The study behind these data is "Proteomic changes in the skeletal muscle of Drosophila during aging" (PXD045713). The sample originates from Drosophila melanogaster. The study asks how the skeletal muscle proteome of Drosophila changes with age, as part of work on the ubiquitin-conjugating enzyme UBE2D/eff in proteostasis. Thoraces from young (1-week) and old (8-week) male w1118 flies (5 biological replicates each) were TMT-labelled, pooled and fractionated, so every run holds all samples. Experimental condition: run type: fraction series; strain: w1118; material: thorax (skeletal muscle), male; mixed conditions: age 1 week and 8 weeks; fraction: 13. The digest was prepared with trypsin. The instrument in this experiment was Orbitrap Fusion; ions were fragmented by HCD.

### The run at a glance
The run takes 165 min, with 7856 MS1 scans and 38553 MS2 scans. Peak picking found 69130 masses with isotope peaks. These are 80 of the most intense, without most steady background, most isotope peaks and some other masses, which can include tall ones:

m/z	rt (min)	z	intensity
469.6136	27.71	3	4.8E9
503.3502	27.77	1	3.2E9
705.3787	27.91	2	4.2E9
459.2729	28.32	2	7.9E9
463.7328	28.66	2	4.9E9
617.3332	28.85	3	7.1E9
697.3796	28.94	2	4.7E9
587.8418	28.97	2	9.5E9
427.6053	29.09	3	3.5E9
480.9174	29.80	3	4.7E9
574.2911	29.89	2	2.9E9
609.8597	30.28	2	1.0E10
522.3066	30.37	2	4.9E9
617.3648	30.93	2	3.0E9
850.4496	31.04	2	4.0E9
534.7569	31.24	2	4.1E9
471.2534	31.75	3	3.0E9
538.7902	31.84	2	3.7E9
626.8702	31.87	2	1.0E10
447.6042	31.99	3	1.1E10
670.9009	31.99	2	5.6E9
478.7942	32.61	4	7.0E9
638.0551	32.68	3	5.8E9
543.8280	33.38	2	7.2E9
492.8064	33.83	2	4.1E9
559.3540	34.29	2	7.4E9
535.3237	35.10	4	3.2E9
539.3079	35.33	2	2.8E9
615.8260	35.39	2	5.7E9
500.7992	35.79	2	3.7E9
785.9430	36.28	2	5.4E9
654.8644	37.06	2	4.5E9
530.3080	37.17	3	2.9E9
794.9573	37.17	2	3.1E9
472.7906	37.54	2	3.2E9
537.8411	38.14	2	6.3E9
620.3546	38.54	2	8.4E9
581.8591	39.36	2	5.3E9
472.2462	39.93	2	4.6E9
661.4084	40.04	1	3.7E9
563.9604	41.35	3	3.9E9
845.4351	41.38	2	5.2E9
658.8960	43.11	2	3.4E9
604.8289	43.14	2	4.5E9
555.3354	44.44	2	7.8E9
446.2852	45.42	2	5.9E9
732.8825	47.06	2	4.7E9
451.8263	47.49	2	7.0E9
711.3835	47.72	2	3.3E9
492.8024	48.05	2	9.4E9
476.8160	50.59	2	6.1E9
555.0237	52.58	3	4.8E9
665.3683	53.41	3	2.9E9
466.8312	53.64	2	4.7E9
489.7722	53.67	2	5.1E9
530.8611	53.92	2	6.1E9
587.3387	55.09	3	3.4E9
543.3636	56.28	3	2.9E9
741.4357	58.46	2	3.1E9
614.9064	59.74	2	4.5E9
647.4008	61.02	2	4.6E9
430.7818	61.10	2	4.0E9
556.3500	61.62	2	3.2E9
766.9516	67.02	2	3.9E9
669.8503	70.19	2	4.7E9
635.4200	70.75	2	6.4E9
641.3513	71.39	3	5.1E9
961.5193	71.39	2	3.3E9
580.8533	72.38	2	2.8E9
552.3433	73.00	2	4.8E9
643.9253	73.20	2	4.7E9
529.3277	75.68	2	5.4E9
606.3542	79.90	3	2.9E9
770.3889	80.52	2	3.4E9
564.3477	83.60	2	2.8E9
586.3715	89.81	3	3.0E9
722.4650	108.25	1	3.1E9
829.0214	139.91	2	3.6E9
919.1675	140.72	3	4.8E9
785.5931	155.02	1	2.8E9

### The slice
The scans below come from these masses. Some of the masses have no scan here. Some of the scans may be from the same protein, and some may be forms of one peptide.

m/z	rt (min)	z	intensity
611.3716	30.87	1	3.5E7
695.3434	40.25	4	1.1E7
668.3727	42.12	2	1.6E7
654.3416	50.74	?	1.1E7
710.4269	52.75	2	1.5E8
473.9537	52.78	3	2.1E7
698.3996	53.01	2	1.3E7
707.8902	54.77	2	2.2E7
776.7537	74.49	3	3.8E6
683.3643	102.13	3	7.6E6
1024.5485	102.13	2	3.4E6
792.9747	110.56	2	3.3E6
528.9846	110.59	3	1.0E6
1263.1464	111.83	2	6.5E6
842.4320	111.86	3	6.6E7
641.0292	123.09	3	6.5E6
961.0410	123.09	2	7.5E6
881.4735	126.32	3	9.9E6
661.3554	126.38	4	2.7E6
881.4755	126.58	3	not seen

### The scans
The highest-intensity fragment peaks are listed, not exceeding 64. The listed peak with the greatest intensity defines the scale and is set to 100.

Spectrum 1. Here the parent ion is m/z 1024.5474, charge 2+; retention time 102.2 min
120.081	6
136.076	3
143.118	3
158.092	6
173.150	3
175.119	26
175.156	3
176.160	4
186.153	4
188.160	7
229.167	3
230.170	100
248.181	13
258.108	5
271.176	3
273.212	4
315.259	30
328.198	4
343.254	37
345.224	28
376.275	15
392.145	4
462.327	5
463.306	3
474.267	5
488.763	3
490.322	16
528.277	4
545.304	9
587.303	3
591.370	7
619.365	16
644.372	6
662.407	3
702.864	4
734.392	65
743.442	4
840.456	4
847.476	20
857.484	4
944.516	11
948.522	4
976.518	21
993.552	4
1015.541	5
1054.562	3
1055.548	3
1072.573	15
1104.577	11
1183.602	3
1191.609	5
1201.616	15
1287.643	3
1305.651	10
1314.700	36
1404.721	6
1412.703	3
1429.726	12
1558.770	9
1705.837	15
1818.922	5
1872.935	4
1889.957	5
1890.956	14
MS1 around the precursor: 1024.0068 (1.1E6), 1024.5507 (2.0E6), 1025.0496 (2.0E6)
Matched peaks: 175.119: y1 +R; 345.224: y3 +GI; 474.267: y4 +E; 545.304: y5 +A; 644.372: y6 +V; 743.442: y7 +V; 857.484: y8 +N; 944.516: y9 +S; 1072.573: y10 +Q; 1201.616: y11 +E; 1314.700: y12 +I; 1429.726: y13 +D; 1558.770: y14 +E; 1705.837: y15 +F; 343.254: b1 +[+229.1629]-L; 490.322: b2 +F; 619.365: b3 +E; 734.392: b4 +D; 847.476: b5 +I; 976.518: b6 +E; 1104.577: b7 +Q; 1191.609: b8 +S; 1305.651: b9 +N; 1404.721: b10 +V; 158.092: y1-NH3; 271.176: y2-NH3; 328.198: y3-NH3; 528.277: y5-NH3; 840.456: y8-NH3; 1054.562: y10-H2O; 1055.548: y10-NH3; 1183.602: y11-H2O; 1412.703: y13-NH3; 1287.643: b9-H2O; 315.259: a1; 462.327: a2; 591.370: a3; 948.522: a6; 1015.541: precursor-H2O 2+; 258.108: int. EQ; 392.145: int. FED; 120.081: immonium F; 230.170: whole tag
Best hit: [+229.1629]-LFEDIEQSNVVAEGIR, probability 99%
From: FI04528p (CG31284-RA, B5X0K8)

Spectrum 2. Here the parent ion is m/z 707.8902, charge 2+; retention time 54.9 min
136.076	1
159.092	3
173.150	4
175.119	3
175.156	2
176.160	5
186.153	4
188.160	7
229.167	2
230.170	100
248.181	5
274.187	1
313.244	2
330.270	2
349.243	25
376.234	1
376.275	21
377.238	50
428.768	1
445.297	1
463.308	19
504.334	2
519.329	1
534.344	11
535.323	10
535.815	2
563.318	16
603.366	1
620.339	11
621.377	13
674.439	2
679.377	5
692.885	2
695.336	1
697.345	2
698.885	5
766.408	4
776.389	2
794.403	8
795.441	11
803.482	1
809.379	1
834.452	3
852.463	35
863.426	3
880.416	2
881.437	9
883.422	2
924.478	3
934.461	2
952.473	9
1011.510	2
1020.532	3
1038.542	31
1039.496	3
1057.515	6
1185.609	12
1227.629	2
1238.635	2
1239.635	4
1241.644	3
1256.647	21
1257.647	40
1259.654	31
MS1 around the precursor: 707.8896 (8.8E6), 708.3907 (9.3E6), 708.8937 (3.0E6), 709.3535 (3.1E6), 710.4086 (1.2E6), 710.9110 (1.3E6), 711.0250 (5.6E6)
Matched peaks: 376.275: y1 +K[+229.1629]; 463.308: y2 +S; 534.344: y3 +A; 621.377: y4 +S; 795.441: y6 +SS; 852.463: y7 +G; 1038.542: y8 +W; 377.238: b1 +[+229.1629]-F; 563.318: b2 +W; 620.339: b3 +G; 794.403: b5 +SS; 881.437: b6 +S; 952.473: b7 +A; 1039.496: b8 +S; 445.297: y2-H2O; 603.366: y4-H2O; 834.452: y7-H2O; 1020.532: y8-H2O; 776.389: b5-H2O; 863.426: b6-H2O; 934.461: b7-H2O; 349.243: a1; 535.323: a2; 766.408: a5; 924.478: a7; 1011.510: a8; 698.885: precursor-H2O 2+; 159.092: immonium W; 230.170: whole tag
Best hit: [+229.1629]-FWGSSSASK[+229.1629], probability 99%
From: Nuclear protein MDM1 (Dmel\CG17816, A8JQV2)

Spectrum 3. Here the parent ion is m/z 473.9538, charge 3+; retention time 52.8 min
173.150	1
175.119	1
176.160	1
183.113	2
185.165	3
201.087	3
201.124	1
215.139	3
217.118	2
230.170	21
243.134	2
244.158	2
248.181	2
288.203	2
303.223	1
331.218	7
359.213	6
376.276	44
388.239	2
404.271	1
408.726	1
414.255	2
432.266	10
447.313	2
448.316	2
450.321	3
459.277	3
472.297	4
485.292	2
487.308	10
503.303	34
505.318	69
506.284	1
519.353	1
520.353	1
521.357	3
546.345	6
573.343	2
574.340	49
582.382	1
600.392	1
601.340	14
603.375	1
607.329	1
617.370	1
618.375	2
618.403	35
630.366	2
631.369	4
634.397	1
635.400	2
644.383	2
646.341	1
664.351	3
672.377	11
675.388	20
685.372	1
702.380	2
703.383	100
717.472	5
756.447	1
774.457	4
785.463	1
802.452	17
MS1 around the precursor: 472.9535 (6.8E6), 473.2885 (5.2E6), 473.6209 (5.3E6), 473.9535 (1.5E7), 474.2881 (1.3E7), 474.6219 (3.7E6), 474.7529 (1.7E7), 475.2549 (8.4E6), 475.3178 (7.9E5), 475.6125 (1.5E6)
Matched peaks: 376.276: y1 +K[+229.1629]; 505.318: y2 +E; 618.403: y3 +L; 717.472: y4 +V; 459.277: y6 2+ +AE; 331.218: b1 +[+229.1629]-T; 432.266: b2 +T; 503.303: b3 +A; 574.340: b4 +A; 703.383: b5 +E; 802.452: b6 +V; 487.308: y2-H2O; 244.158: y2-H2O 2+; 600.392: y3-H2O; 414.255: b2-H2O; 485.292: b3-H2O; 685.372: b5-H2O; 303.223: a1; 404.271: a2; 546.345: a4; 675.388: a5; 774.457: a6; 201.087: int. AE; 215.139: int. LE-CO; 243.134: int. LE; 230.170: whole tag
Best hit: [+229.1629]-TTAAEVLEK[+229.1629], probability 99%
From: Nuclear protein MDM1 (Dmel\CG17816, A8JQV2)

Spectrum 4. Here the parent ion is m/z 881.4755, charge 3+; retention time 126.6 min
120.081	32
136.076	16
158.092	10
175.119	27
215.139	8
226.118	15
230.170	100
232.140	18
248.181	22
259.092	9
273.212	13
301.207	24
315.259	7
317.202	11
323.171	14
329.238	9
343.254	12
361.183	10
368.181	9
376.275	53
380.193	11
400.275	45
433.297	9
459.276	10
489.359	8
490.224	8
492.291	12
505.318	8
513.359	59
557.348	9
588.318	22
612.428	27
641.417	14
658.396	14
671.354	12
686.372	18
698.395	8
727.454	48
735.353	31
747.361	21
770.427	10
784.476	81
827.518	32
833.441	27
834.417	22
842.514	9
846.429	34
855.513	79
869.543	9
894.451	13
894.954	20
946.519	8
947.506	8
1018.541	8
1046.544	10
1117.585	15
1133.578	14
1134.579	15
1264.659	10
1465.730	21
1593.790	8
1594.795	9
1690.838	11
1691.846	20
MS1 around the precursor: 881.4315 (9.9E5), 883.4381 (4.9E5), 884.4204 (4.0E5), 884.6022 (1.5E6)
Matched peaks: 175.119: y1 +R; 232.140: y2 +G; 492.291: y4 +FL; 686.372: y6 +GH; 833.441: y7 +F; 946.519: y8 +I; 1117.585: y10 +GN; 1264.659: y11 +F; 1465.730: y14 +GGS; 1593.790: y15 +Q; 1690.838: y16 +P; 894.451: y17 2+ +P; 301.207: b1 +[+229.1629]-A; 400.275: b2 +V; 513.359: b3 +L; 612.428: b4 +V; 727.454: b5 +D; 784.476: b6 +G; 855.513: b7 +A; 158.092: y1-NH3; 273.212: a1; 827.518: a7; 226.118: int. PQ; 323.171: int. PPQ; 380.193: int. PPQG; 120.081: immonium F; 230.170: whole tag; 894.954: y17 2+ isotope; 1594.795: y15 isotope; 1691.846: y16 isotope
Best hit: [+229.1629]-AVLVDGAPPQGGSFGNIFGHFLGR, probability 99%
From: Protein Turandot X (TotX, Q8IN41)

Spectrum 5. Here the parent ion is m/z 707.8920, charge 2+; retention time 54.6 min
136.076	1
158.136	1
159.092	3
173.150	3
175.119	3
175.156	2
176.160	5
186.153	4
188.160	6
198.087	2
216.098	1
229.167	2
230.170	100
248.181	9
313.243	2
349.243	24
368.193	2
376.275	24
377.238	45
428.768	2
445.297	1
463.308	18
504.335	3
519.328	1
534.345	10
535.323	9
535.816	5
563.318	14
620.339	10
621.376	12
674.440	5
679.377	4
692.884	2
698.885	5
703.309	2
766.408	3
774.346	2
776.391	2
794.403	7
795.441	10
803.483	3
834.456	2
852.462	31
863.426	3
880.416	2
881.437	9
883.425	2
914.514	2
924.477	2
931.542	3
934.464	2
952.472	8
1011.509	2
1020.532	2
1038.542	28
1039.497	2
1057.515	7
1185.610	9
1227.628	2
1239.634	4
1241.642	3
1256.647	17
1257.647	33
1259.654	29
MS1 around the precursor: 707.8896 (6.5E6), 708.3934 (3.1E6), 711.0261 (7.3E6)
The same precursor as scan 2 and at about the same time. The peaks in common include scan 2's b8, y1, y2, y3, y4, y6, y7 and y8.
Matched peaks: 376.275: y1 +K[+229.1629]; 463.308: y2 +S; 534.345: y3 +A; 621.376: y4 +S; 795.441: y6 +SS; 852.462: y7 +G; 1038.542: y8 +W; 377.238: b1 +[+229.1629]-F; 563.318: b2 +W; 620.339: b3 +G; 794.403: b5 +SS; 881.437: b6 +S; 952.472: b7 +A; 1039.497: b8 +S; 445.297: y2-H2O; 834.456: y7-H2O; 1020.532: y8-H2O; 776.391: b5-H2O; 863.426: b6-H2O; 934.464: b7-H2O; 349.243: a1; 535.323: a2; 766.408: a5; 924.477: a7; 1011.509: a8; 698.885: precursor-H2O 2+; 159.092: immonium W; 230.170: whole tag
Best hit: [+229.1629]-FWGSSSASK[+229.1629], probability 99%
From: Nuclear protein MDM1 (Dmel\CG17816, A8JQV2)

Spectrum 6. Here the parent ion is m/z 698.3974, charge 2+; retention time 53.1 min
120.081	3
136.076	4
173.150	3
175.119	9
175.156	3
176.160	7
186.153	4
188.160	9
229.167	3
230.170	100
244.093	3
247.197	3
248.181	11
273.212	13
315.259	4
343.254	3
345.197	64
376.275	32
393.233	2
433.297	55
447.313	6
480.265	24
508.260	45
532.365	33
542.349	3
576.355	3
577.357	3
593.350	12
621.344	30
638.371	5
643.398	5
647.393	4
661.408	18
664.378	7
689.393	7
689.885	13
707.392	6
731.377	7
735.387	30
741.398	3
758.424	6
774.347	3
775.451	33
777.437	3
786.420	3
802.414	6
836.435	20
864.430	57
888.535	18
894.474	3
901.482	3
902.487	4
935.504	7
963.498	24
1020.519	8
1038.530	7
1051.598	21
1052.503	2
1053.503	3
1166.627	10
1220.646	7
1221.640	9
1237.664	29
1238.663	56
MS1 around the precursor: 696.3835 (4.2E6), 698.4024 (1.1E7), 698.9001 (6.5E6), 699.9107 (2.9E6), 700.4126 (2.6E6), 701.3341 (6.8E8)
Matched peaks: 376.275: y1 +K[+229.1629]; 433.297: y2 +G; 532.365: y3 +V; 661.408: y4 +E; 775.451: y5 +N; 888.535: y6 +L; 1051.598: y7 +Y; 345.197: b1 +[+229.1629]-D; 508.260: b2 +Y; 621.344: b3 +L; 735.387: b4 +N; 864.430: b5 +E; 963.498: b6 +V; 1020.519: b7 +G; 643.398: y4-H2O; 758.424: y5-NH3; 480.265: a2; 593.350: a3; 707.392: a4; 836.435: a5; 935.504: a6; 689.393: precursor-H2O 2+; 689.885: precursor-NH3 2+; 244.093: int. NE; 136.076: immonium Y; 230.170: whole tag
Best hit: [+229.1629]-DYLNEVGK[+229.1629], probability 99%
From: Lysosomal thioesterase PPT2 homolog (Ppt2, Q9VKH6)

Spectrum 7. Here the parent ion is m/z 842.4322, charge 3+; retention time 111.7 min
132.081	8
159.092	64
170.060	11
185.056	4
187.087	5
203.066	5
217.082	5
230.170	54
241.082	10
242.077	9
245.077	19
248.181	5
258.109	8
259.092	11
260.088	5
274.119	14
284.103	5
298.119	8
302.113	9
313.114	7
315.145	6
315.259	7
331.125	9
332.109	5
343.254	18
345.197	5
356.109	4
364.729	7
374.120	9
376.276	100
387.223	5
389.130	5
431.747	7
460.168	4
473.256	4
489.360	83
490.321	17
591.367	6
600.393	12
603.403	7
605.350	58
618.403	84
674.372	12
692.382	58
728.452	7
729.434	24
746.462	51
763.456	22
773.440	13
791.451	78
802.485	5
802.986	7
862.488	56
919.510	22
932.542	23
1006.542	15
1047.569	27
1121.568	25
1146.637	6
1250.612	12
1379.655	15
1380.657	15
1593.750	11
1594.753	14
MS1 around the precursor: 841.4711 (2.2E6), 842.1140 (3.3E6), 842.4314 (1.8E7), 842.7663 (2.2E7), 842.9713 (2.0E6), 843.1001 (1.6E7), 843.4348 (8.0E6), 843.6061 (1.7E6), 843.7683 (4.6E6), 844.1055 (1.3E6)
Matched peaks: 376.276: y1 +K[+229.1629]; 489.360: y2 +L; 618.403: y3 +E; 746.462: y4 +Q; 932.542: y5 +W; 1047.569: y6 +D; 1146.637: y7 +V; 343.254: b1 +[+229.1629]-L; 490.321: b2 +F; 605.350: b3 +D; 692.382: b4 +S; 791.451: b5 +V; 862.488: b6 +A; 919.510: b7 +G; 1006.542: b8 +S; 1121.568: b9 +D; 1250.612: b10 +E; 1379.655: b11 +E; 1593.750: b13 +VD; 600.393: y3-H2O; 728.452: y4-H2O; 729.434: y4-NH3; 364.729: y4-H2O 2+; 674.372: b4-H2O; 773.440: b5-H2O; 315.259: a1; 763.456: a5; 185.056: int. DS-H2O; 203.066: int. DS; 217.082: int. DE-CO; 241.082: int. EE-H2O; 242.077: int. GSD-H2O; 245.077: int. DE; 258.109: int. QE; 259.092: int. EE; 260.088: int. GSD; 274.119: int. DW-CO; 302.113: int. DW; 315.145: int. WQ; 331.125: int. AGSD; 332.109: int. SDE; 356.109: int. DEE-H2O; 374.120: int. DEE; 389.130: int. GSDE; 159.092: immonium W; 230.170: whole tag; 1380.657: b11 isotope; 1594.753: b13 isotope
Best hit: [+229.1629]-LFDSVAGSDEEVDWQELK[+229.1629], probability 99%
From: Calpain-B (CalpB, Q9VT65)

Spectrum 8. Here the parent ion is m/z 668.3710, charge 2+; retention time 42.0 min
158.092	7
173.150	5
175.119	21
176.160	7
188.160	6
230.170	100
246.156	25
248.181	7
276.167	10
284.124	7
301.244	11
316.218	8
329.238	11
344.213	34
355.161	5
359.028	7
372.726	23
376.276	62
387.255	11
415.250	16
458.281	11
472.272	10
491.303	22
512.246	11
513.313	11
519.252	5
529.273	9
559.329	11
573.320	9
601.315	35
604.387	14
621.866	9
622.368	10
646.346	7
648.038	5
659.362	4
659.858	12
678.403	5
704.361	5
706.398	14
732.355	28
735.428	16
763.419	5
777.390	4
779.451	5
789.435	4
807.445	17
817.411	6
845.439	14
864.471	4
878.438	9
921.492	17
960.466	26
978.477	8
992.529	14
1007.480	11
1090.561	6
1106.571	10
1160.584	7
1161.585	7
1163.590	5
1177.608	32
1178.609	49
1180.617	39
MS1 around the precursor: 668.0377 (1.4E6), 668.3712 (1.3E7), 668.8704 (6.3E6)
Matched peaks: 376.276: y1 +K[+229.1629]; 491.303: y2 +D; 604.387: y3 +I; 735.428: y4 +M; 864.471: y5 +E; 921.492: y6 +G; 992.529: y7 +A; 344.213: b1 +[+229.1629]-N; 415.250: b2 +A; 472.272: b3 +G; 601.315: b4 +E; 732.355: b5 +M; 845.439: b6 +I; 960.466: b7 +D; 316.218: a1; 387.255: a2; 573.320: a4; 704.361: a5; 659.362: precursor-H2O 2+; 659.858: precursor-NH3 2+; 230.170: whole tag
Best hit: [+229.1629]-NAGEMIDK[+229.1629], probability 99%
From: ATP synthase subunit gamma, mitochondrial (ATPsyngamma, O01666)
Probably co-isolated: [+229.1629]-VETFTPGEAR, charge 2, m/z 668.36; its peaks: 175.119: y1; 246.156: y2; 458.281: b2; 529.273: y5; 559.329: b3; 706.398: b4; 777.390: y7; 807.445: b5; 878.438: y8; 1007.480: y9; 1090.561: b8

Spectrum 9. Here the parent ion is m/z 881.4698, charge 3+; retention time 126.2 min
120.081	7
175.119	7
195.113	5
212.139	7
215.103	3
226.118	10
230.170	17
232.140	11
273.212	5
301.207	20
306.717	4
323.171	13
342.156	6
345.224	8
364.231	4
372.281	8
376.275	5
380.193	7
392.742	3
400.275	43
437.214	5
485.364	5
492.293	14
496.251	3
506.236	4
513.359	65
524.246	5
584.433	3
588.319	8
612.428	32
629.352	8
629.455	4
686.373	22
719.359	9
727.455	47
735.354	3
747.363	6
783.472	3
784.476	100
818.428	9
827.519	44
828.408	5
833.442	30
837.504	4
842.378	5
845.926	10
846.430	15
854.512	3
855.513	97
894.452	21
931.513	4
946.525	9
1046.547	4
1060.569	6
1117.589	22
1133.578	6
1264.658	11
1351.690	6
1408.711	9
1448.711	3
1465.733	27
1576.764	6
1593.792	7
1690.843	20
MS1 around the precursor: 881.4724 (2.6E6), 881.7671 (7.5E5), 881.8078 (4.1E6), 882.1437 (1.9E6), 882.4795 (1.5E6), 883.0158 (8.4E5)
Same precursor as scan 4 and at about the same time. The peaks in common include scan 4's y7, y8, y10, y11, y14, y15, y16 and y17 2+.
Matched peaks: 175.119: y1 +R; 232.140: y2 +G; 345.224: y3 +L; 492.293: y4 +F; 629.352: y5 +H; 686.373: y6 +G; 833.442: y7 +F; 946.525: y8 +I; 1060.569: y9 +N; 1117.589: y10 +G; 1264.658: y11 +F; 1351.690: y12 +S; 1408.711: y13 +G; 1465.733: y14 +G; 1593.792: y15 +Q; 1690.843: y16 +P; 845.926: y16 2+; 894.452: y17 2+ +P; 301.207: b1 +[+229.1629]-A; 400.275: b2 +V; 513.359: b3 +L; 612.428: b4 +V; 727.455: b5 +D; 784.476: b6 +G; 855.513: b7 +A; 1448.711: y14-NH3; 1576.764: y15-NH3; 837.504: b7-H2O; 273.212: a1; 372.281: a2; 485.364: a3; 584.433: a4; 827.519: a7; 195.113: int. PP; 215.103: int. VD; 226.118: int. PQ; 323.171: int. PPQ; 342.156: int. FGH; 380.193: int. PPQG; 437.214: int. PPQGG; 524.246: int. PPQGGS; 120.081: immonium F; 230.170: whole tag; 846.430: y16 2+ isotope
Best hit: [+229.1629]-AVLVDGAPPQGGSFGNIFGHFLGR, probability 99%
From: Protein Turandot X (TotX, Q8IN41)

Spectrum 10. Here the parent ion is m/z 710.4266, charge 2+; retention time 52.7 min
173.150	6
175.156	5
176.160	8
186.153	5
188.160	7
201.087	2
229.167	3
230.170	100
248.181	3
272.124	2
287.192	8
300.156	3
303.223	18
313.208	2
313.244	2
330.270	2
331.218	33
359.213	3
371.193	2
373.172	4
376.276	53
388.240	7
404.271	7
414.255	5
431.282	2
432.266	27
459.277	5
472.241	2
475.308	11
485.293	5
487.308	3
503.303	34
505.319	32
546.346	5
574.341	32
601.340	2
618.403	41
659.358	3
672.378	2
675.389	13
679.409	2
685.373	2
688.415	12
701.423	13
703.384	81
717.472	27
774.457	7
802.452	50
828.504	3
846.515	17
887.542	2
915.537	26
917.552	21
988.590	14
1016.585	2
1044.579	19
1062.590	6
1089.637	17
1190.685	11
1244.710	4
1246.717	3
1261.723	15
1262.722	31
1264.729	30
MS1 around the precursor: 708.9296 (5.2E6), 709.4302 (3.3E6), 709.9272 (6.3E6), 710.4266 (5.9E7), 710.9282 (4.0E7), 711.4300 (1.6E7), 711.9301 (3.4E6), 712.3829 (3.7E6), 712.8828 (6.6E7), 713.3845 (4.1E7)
Same neutral mass as scan 3, in a different charge state and at about the same time. Shared peaks include that scan's b4, b5, b6, y1, y2, y3, y4 and y6 2+.
Matched peaks: 376.276: y1 +K[+229.1629]; 505.319: y2 +E; 618.403: y3 +L; 717.472: y4 +V; 846.515: y5 +E; 917.552: y6 +A; 459.277: y6 2+; 988.590: y7 +A; 1089.637: y8 +T; 331.218: b1 +[+229.1629]-T; 432.266: b2 +T; 503.303: b3 +A; 574.341: b4 +A; 703.384: b5 +E; 802.452: b6 +V; 915.537: b7 +L; 1044.579: b8 +E; 487.308: y2-H2O; 828.504: y5-H2O; 414.255: b2-H2O; 485.293: b3-H2O; 685.373: b5-H2O; 303.223: a1; 404.271: a2; 475.308: a3; 546.346: a4; 675.389: a5; 774.457: a6; 887.542: a7; 1016.585: a8; 701.423: precursor-H2O 2+; 201.087: int. AE; 272.124: int. AAE; 300.156: int. AEV; 371.193: int. AAEV; 373.172: int. TAAE; 230.170: whole tag
Best hit: [+229.1629]-TTAAEVLEK[+229.1629], probability 99%
From: Nuclear protein MDM1 (Dmel\CG17816, A8JQV2)

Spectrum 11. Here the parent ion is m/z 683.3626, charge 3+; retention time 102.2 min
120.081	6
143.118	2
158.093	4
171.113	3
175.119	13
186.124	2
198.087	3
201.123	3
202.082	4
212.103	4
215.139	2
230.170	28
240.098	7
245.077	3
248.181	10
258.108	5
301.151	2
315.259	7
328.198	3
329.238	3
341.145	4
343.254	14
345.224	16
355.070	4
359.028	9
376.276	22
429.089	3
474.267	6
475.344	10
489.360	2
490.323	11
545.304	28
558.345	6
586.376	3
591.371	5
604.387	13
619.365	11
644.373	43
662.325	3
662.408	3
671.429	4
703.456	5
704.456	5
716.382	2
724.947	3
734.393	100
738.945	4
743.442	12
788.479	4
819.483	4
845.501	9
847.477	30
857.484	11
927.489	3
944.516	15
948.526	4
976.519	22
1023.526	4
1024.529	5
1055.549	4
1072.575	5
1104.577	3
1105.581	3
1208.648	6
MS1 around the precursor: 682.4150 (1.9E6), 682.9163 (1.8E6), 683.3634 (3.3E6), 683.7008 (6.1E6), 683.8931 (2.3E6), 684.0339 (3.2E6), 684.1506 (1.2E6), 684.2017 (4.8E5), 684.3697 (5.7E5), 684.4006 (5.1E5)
The same neutral mass as scan 1, in a different charge state and at about the same time. Shared peaks include that scan's y3, y4, y5, y6, y7, y8, y9 and y10.
Matched peaks: 175.119: y1 +R; 345.224: y3 +GI; 474.267: y4 +E; 545.304: y5 +A; 644.373: y6 +V; 743.442: y7 +V; 857.484: y8 +N; 944.516: y9 +S; 1072.575: y10 +Q; 343.254: b1 +[+229.1629]-L; 490.323: b2 +F; 619.365: b3 +E; 734.393: b4 +D; 847.477: b5 +I; 976.519: b6 +E; 1104.577: b7 +Q; 158.093: y1-NH3; 328.198: y3-NH3; 927.489: y9-NH3; 1055.549: y10-NH3; 716.382: b4-H2O; 315.259: a1; 591.371: a3; 819.483: a5; 948.526: a6; 143.118: int. VA-CO; 171.113: int. VA; 202.082: int. SN; 240.098: int. EQ-H2O; 245.077: int. ED; 258.108: int. EQ; 301.151: int. SNV; 120.081: immonium F; 230.170: whole tag; 1105.581: b7 isotope
Best hit: [+229.1629]-LFEDIEQSNVVAEGIR, probability 90%
From: FI04528p (CG31284-RA, B5X0K8)

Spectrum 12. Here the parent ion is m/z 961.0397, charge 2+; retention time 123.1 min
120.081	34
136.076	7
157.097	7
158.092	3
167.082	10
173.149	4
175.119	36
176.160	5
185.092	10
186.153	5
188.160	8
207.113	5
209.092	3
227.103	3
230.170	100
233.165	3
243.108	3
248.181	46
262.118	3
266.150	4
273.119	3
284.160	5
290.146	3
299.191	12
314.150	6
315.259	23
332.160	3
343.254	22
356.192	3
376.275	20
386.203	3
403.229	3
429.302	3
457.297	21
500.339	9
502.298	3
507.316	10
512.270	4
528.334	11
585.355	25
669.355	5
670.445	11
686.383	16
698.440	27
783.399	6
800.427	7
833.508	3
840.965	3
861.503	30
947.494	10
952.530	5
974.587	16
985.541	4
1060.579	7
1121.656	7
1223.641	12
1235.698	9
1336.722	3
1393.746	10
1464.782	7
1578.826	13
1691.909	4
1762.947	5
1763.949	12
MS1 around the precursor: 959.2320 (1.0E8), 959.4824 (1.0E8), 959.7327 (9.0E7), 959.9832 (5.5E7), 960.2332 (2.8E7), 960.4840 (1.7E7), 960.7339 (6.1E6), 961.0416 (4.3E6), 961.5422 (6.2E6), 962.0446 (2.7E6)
Matched peaks: 175.119: y1 +R; 290.146: y2 +D; 403.229: y3 +L; 502.298: y4 +V; 686.383: y6 +PS; 800.427: y7 +N; 947.494: y8 +F; 1060.579: y9 +I; 1223.641: y10 +Y; 1336.722: y11 +I; 1393.746: y12 +G; 1464.782: y13 +A; 1578.826: y14 +N; 343.254: b1 +[+229.1629]-I; 457.297: b2 +N; 528.334: b3 +A; 585.355: b4 +G; 698.440: b5 +I; 861.503: b6 +Y; 974.587: b7 +I; 1121.656: b8 +F; 1235.698: b9 +N; 158.092: y1-NH3; 273.119: y2-NH3; 386.203: y3-NH3; 669.355: y6-NH3; 783.399: y7-NH3; 315.259: a1; 429.302: a2; 500.339: a3; 670.445: a5; 833.508: a6; 952.530: precursor-NH3 2+; 157.097: int. PS-CO; 167.082: int. PS-H2O; 185.092: int. PS; 243.108: int. NAG; 262.118: int. FN; 266.150: int. PSV-H2O; 284.160: int. PSV; 356.192: int. NAGI; 512.270: int. PSVLD; 120.081: immonium F; 136.076: immonium Y; 230.170: whole tag
Best hit: [+229.1629]-INAGIYIFNPSVLDR, probability 99%
From: Mannose-1-phosphate guanylyltransferase catalytic subunit beta (Gmppb, Q7JZB4)

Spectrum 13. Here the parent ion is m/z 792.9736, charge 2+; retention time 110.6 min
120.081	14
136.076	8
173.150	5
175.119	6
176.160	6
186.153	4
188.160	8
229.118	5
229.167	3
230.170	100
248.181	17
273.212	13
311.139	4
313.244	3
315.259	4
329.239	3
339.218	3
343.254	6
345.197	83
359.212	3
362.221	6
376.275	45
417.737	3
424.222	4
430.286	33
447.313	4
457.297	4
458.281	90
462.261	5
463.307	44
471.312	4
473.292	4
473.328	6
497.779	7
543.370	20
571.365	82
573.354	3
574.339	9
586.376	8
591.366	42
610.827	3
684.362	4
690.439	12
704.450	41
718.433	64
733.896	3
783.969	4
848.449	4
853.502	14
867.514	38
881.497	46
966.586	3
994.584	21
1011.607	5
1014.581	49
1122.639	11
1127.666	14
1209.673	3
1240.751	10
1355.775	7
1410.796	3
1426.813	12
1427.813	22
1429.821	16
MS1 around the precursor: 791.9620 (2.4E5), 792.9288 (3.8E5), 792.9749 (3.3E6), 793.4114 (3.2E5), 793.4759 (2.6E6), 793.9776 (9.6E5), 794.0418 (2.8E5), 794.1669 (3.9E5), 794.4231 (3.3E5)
Matched peaks: 376.275: y1 +K[+229.1629]; 463.307: y2 +S; 591.366: y3 +Q; 704.450: y4 +L; 867.514: y5 +Y; 1014.581: y6 +F; 1127.666: y7 +I; 1240.751: y8 +L; 345.197: b1 +[+229.1629]-D; 458.281: b2 +L; 571.365: b3 +I; 718.433: b4 +F; 881.497: b5 +Y; 994.584: b6 +L; 1122.639: b7 +Q; 1209.673: b8 +S; 573.354: y3-H2O; 574.339: y3-NH3; 430.286: a2; 543.370: a3; 690.439: a4; 853.502: a5; 966.586: a6; 783.969: precursor-H2O 2+; 311.139: int. FY; 424.222: int. IFY; 120.081: immonium F; 136.076: immonium Y; 230.170: whole tag
Best hit: [+229.1629]-DLIFYLQSK[+229.1629], probability 99%
From: Uncharacterized protein, isoform A (dRNF34, A1Z971)

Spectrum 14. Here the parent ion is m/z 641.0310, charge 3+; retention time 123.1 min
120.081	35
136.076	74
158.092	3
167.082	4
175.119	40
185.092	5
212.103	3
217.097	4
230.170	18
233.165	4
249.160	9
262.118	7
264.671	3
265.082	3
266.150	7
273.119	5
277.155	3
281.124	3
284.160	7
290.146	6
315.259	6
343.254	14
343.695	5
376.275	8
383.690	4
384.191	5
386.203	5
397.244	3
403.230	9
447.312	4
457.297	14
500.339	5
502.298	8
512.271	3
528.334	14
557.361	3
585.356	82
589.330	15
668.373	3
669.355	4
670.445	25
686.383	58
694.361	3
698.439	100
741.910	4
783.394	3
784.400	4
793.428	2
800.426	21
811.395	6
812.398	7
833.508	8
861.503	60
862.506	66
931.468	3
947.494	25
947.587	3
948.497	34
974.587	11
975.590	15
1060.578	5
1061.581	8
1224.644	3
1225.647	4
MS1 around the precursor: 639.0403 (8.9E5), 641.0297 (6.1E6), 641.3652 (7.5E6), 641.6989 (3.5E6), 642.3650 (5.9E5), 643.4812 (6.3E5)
The same neutral mass as scan 12, in a different charge state and at about the same time. Recurring here: scan 12's y1, y2, y3, y4, y6, y7, y8 and y9.
Matched peaks: 175.119: y1 +R; 290.146: y2 +D; 403.230: y3 +L; 502.298: y4 +V; 589.330: y5 +S; 686.383: y6 +P; 343.695: y6 2+; 800.426: y7 +N; 947.494: y8 +F; 1060.578: y9 +I; 343.254: b1 +[+229.1629]-I; 457.297: b2 +N; 528.334: b3 +A; 585.356: b4 +G; 698.439: b5 +I; 861.503: b6 +Y; 974.587: b7 +I; 158.092: y1-NH3; 273.119: y2-NH3; 386.203: y3-NH3; 668.373: y6-H2O; 669.355: y6-NH3; 783.394: y7-NH3; 315.259: a1; 500.339: a3; 557.361: a4; 670.445: a5; 833.508: a6; 167.082: int. PS-H2O; 185.092: int. PS; 212.103: int. NP; 249.160: int. IY-CO; 262.118: int. FN; 266.150: int. PSV-H2O; 277.155: int. IY; 284.160: int. PSV; 397.244: int. PSVL; 512.271: int. PSVLD; 120.081: immonium F; 136.076: immonium Y; 230.170: whole tag; 862.506: b6 isotope
Best hit: [+229.1629]-INAGIYIFNPSVLDR, probability 99%
From: Mannose-1-phosphate guanylyltransferase catalytic subunit beta (Gmppb, Q7JZB4)

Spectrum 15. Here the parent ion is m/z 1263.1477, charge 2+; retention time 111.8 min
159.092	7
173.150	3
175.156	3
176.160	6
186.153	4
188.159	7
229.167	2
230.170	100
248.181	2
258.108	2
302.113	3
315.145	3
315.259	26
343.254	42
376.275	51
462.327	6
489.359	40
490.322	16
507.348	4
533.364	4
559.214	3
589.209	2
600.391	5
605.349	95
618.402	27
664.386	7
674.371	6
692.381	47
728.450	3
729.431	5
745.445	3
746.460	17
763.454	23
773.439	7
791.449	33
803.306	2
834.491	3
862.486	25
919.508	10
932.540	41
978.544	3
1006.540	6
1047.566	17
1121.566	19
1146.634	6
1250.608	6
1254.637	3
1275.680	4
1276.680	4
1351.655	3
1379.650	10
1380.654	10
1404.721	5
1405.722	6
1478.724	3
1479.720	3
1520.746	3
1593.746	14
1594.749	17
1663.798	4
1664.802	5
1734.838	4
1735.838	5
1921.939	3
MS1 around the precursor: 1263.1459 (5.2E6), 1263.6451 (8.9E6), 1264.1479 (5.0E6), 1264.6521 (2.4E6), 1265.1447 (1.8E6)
Same neutral mass as scan 7, in a different charge state and at about the same time. The peaks in common include scan 7's b13, y1, y2, y3, y4, y5, y6 and y7.
Matched peaks: 376.275: y1 +K[+229.1629]; 489.359: y2 +L; 618.402: y3 +E; 746.460: y4 +Q; 932.540: y5 +W; 1047.566: y6 +D; 1146.634: y7 +V; 1275.680: y8 +E; 1404.721: y9 +E; 1663.798: y12 +GSD; 1734.838: y13 +A; 343.254: b1 +[+229.1629]-L; 490.322: b2 +F; 605.349: b3 +D; 692.381: b4 +S; 791.449: b5 +V; 862.486: b6 +A; 919.508: b7 +G; 1006.540: b8 +S; 1121.566: b9 +D; 1250.608: b10 +E; 1379.650: b11 +E; 1478.724: b12 +V; 1593.746: b13 +D; 600.391: y3-H2O; 728.450: y4-H2O; 729.431: y4-NH3; 674.371: b4-H2O; 773.439: b5-H2O; 315.259: a1; 462.327: a2; 664.386: a4; 763.454: a5; 834.491: a6; 978.544: a8; 1351.655: a11; 1254.637: precursor-NH3 2+; 258.108: int. QE; 302.113: int. DW; 315.145: int. WQ; 559.214: int. DWQE; 159.092: immonium W; 230.170: whole tag; 1276.680: y8 isotope; 1380.654: b11 isotope; 1405.722: y9 isotope; 1479.720: b12 isotope; 1594.749: b13 isotope; 1664.802: y12 isotope; 1735.838: y13 isotope
Best hit: [+229.1629]-LFDSVAGSDEEVDWQELK[+229.1629], probability 99%
From: Calpain-B (CalpB, Q9VT65)

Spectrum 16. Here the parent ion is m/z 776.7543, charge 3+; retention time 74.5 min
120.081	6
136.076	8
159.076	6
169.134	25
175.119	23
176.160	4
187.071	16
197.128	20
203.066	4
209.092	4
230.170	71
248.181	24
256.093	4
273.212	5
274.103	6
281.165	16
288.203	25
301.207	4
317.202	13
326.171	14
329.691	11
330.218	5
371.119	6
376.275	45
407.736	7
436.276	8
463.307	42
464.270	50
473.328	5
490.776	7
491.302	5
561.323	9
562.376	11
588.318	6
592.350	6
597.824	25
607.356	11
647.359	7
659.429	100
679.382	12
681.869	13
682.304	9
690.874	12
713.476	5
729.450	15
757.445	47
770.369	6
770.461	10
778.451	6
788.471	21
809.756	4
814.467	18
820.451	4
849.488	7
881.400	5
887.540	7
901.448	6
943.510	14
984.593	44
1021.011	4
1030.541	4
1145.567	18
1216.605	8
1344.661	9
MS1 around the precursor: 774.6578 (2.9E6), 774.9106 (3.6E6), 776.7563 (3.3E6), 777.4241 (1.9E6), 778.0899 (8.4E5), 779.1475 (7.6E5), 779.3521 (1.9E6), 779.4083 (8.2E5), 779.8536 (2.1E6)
Matched peaks: 376.275: y1 +K[+229.1629]; 463.307: y2 +S; 562.376: y3 +V; 659.429: y4 +P; 330.218: y4 2+; 788.471: y5 +E; 887.540: y6 +V; 984.593: y7 +P; 592.350: y9 2+ +AQ; 317.202: b1 +[+229.1629]-S; 464.270: b2 +F; 561.323: b3 +P; 757.445: b5 +PV; 814.467: b6 +G; 943.510: b7 +E; 1030.541: b8 +S; 1145.567: b9 +D; 1216.605: b10 +A; 1344.661: b11 +Q; 770.461: y5-H2O; 436.276: a2; 729.450: a5; 159.076: int. GE-CO; 169.134: int. PV-CO; 187.071: int. GE; 197.128: int. PV; 203.066: int. SD; 256.093: int. GES-H2O; 274.103: int. GES; 326.171: int. PVE; 120.081: immonium F; 230.170: whole tag
Best hit: [+229.1629]-SFPPVGESDAQPVEPVSK[+229.1629], probability 99%
From: Protein nervous wreck (nwk, X2JAU8)

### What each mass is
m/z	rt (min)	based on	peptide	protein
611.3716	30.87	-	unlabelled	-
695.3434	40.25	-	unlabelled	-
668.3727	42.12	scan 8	[+229.1629]-NAGEMIDK[+229.1629]	ATPsyngamma
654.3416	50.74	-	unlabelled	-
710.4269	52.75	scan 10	[+229.1629]-TTAAEVLEK[+229.1629]	Nuclear protein MDM1 (A8JQV2)
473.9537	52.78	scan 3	[+229.1629]-TTAAEVLEK[+229.1629]	Nuclear protein MDM1 (A8JQV2)
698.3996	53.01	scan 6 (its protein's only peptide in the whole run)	[+229.1629]-DYLNEVGK[+229.1629]	Ppt2 (rests on one peptide)
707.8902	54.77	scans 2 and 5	[+229.1629]-FWGSSSASK[+229.1629]	Nuclear protein MDM1 (A8JQV2)
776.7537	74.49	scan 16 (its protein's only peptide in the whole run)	[+229.1629]-SFPPVGESDAQPVEPVSK[+229.1629]	nwk (rests on one peptide)
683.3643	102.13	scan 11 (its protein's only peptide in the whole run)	[+229.1629]-LFEDIEQSNVVAEGIR	FI04528p (B5X0K8) (rests on one peptide)
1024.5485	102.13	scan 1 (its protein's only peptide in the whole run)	[+229.1629]-LFEDIEQSNVVAEGIR	FI04528p (B5X0K8) (rests on one peptide)
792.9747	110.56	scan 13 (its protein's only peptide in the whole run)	[+229.1629]-DLIFYLQSK[+229.1629]	dRNF34 (rests on one peptide)
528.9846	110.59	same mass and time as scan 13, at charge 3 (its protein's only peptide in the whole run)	[+229.1629]-DLIFYLQSK[+229.1629]	dRNF34 (rests on one peptide)
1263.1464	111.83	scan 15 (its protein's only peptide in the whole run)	[+229.1629]-LFDSVAGSDEEVDWQELK[+229.1629]	CalpB (rests on one peptide)
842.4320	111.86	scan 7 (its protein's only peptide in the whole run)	[+229.1629]-LFDSVAGSDEEVDWQELK[+229.1629]	CalpB (rests on one peptide)
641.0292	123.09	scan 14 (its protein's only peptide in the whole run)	[+229.1629]-INAGIYIFNPSVLDR	Gmppb (rests on one peptide)
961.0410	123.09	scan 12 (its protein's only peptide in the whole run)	[+229.1629]-INAGIYIFNPSVLDR	Gmppb (rests on one peptide)
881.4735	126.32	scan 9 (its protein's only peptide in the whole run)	[+229.1629]-AVLVDGAPPQGGSFGNIFGHFLGR	TotX (rests on one peptide)
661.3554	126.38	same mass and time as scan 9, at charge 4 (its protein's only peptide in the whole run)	[+229.1629]-AVLVDGAPPQGGSFGNIFGHFLGR	TotX (rests on one peptide)
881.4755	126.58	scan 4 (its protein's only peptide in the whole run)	[+229.1629]-AVLVDGAPPQGGSFGNIFGHFLGR	TotX (rests on one peptide)

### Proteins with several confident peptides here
- Scans 2, 3, 5 and 10: 2 peptides of Nuclear protein MDM1 (Dmel\CG17816, A8JQV2). These scans cover residues 827-835 and 843-851 of its 855 residues.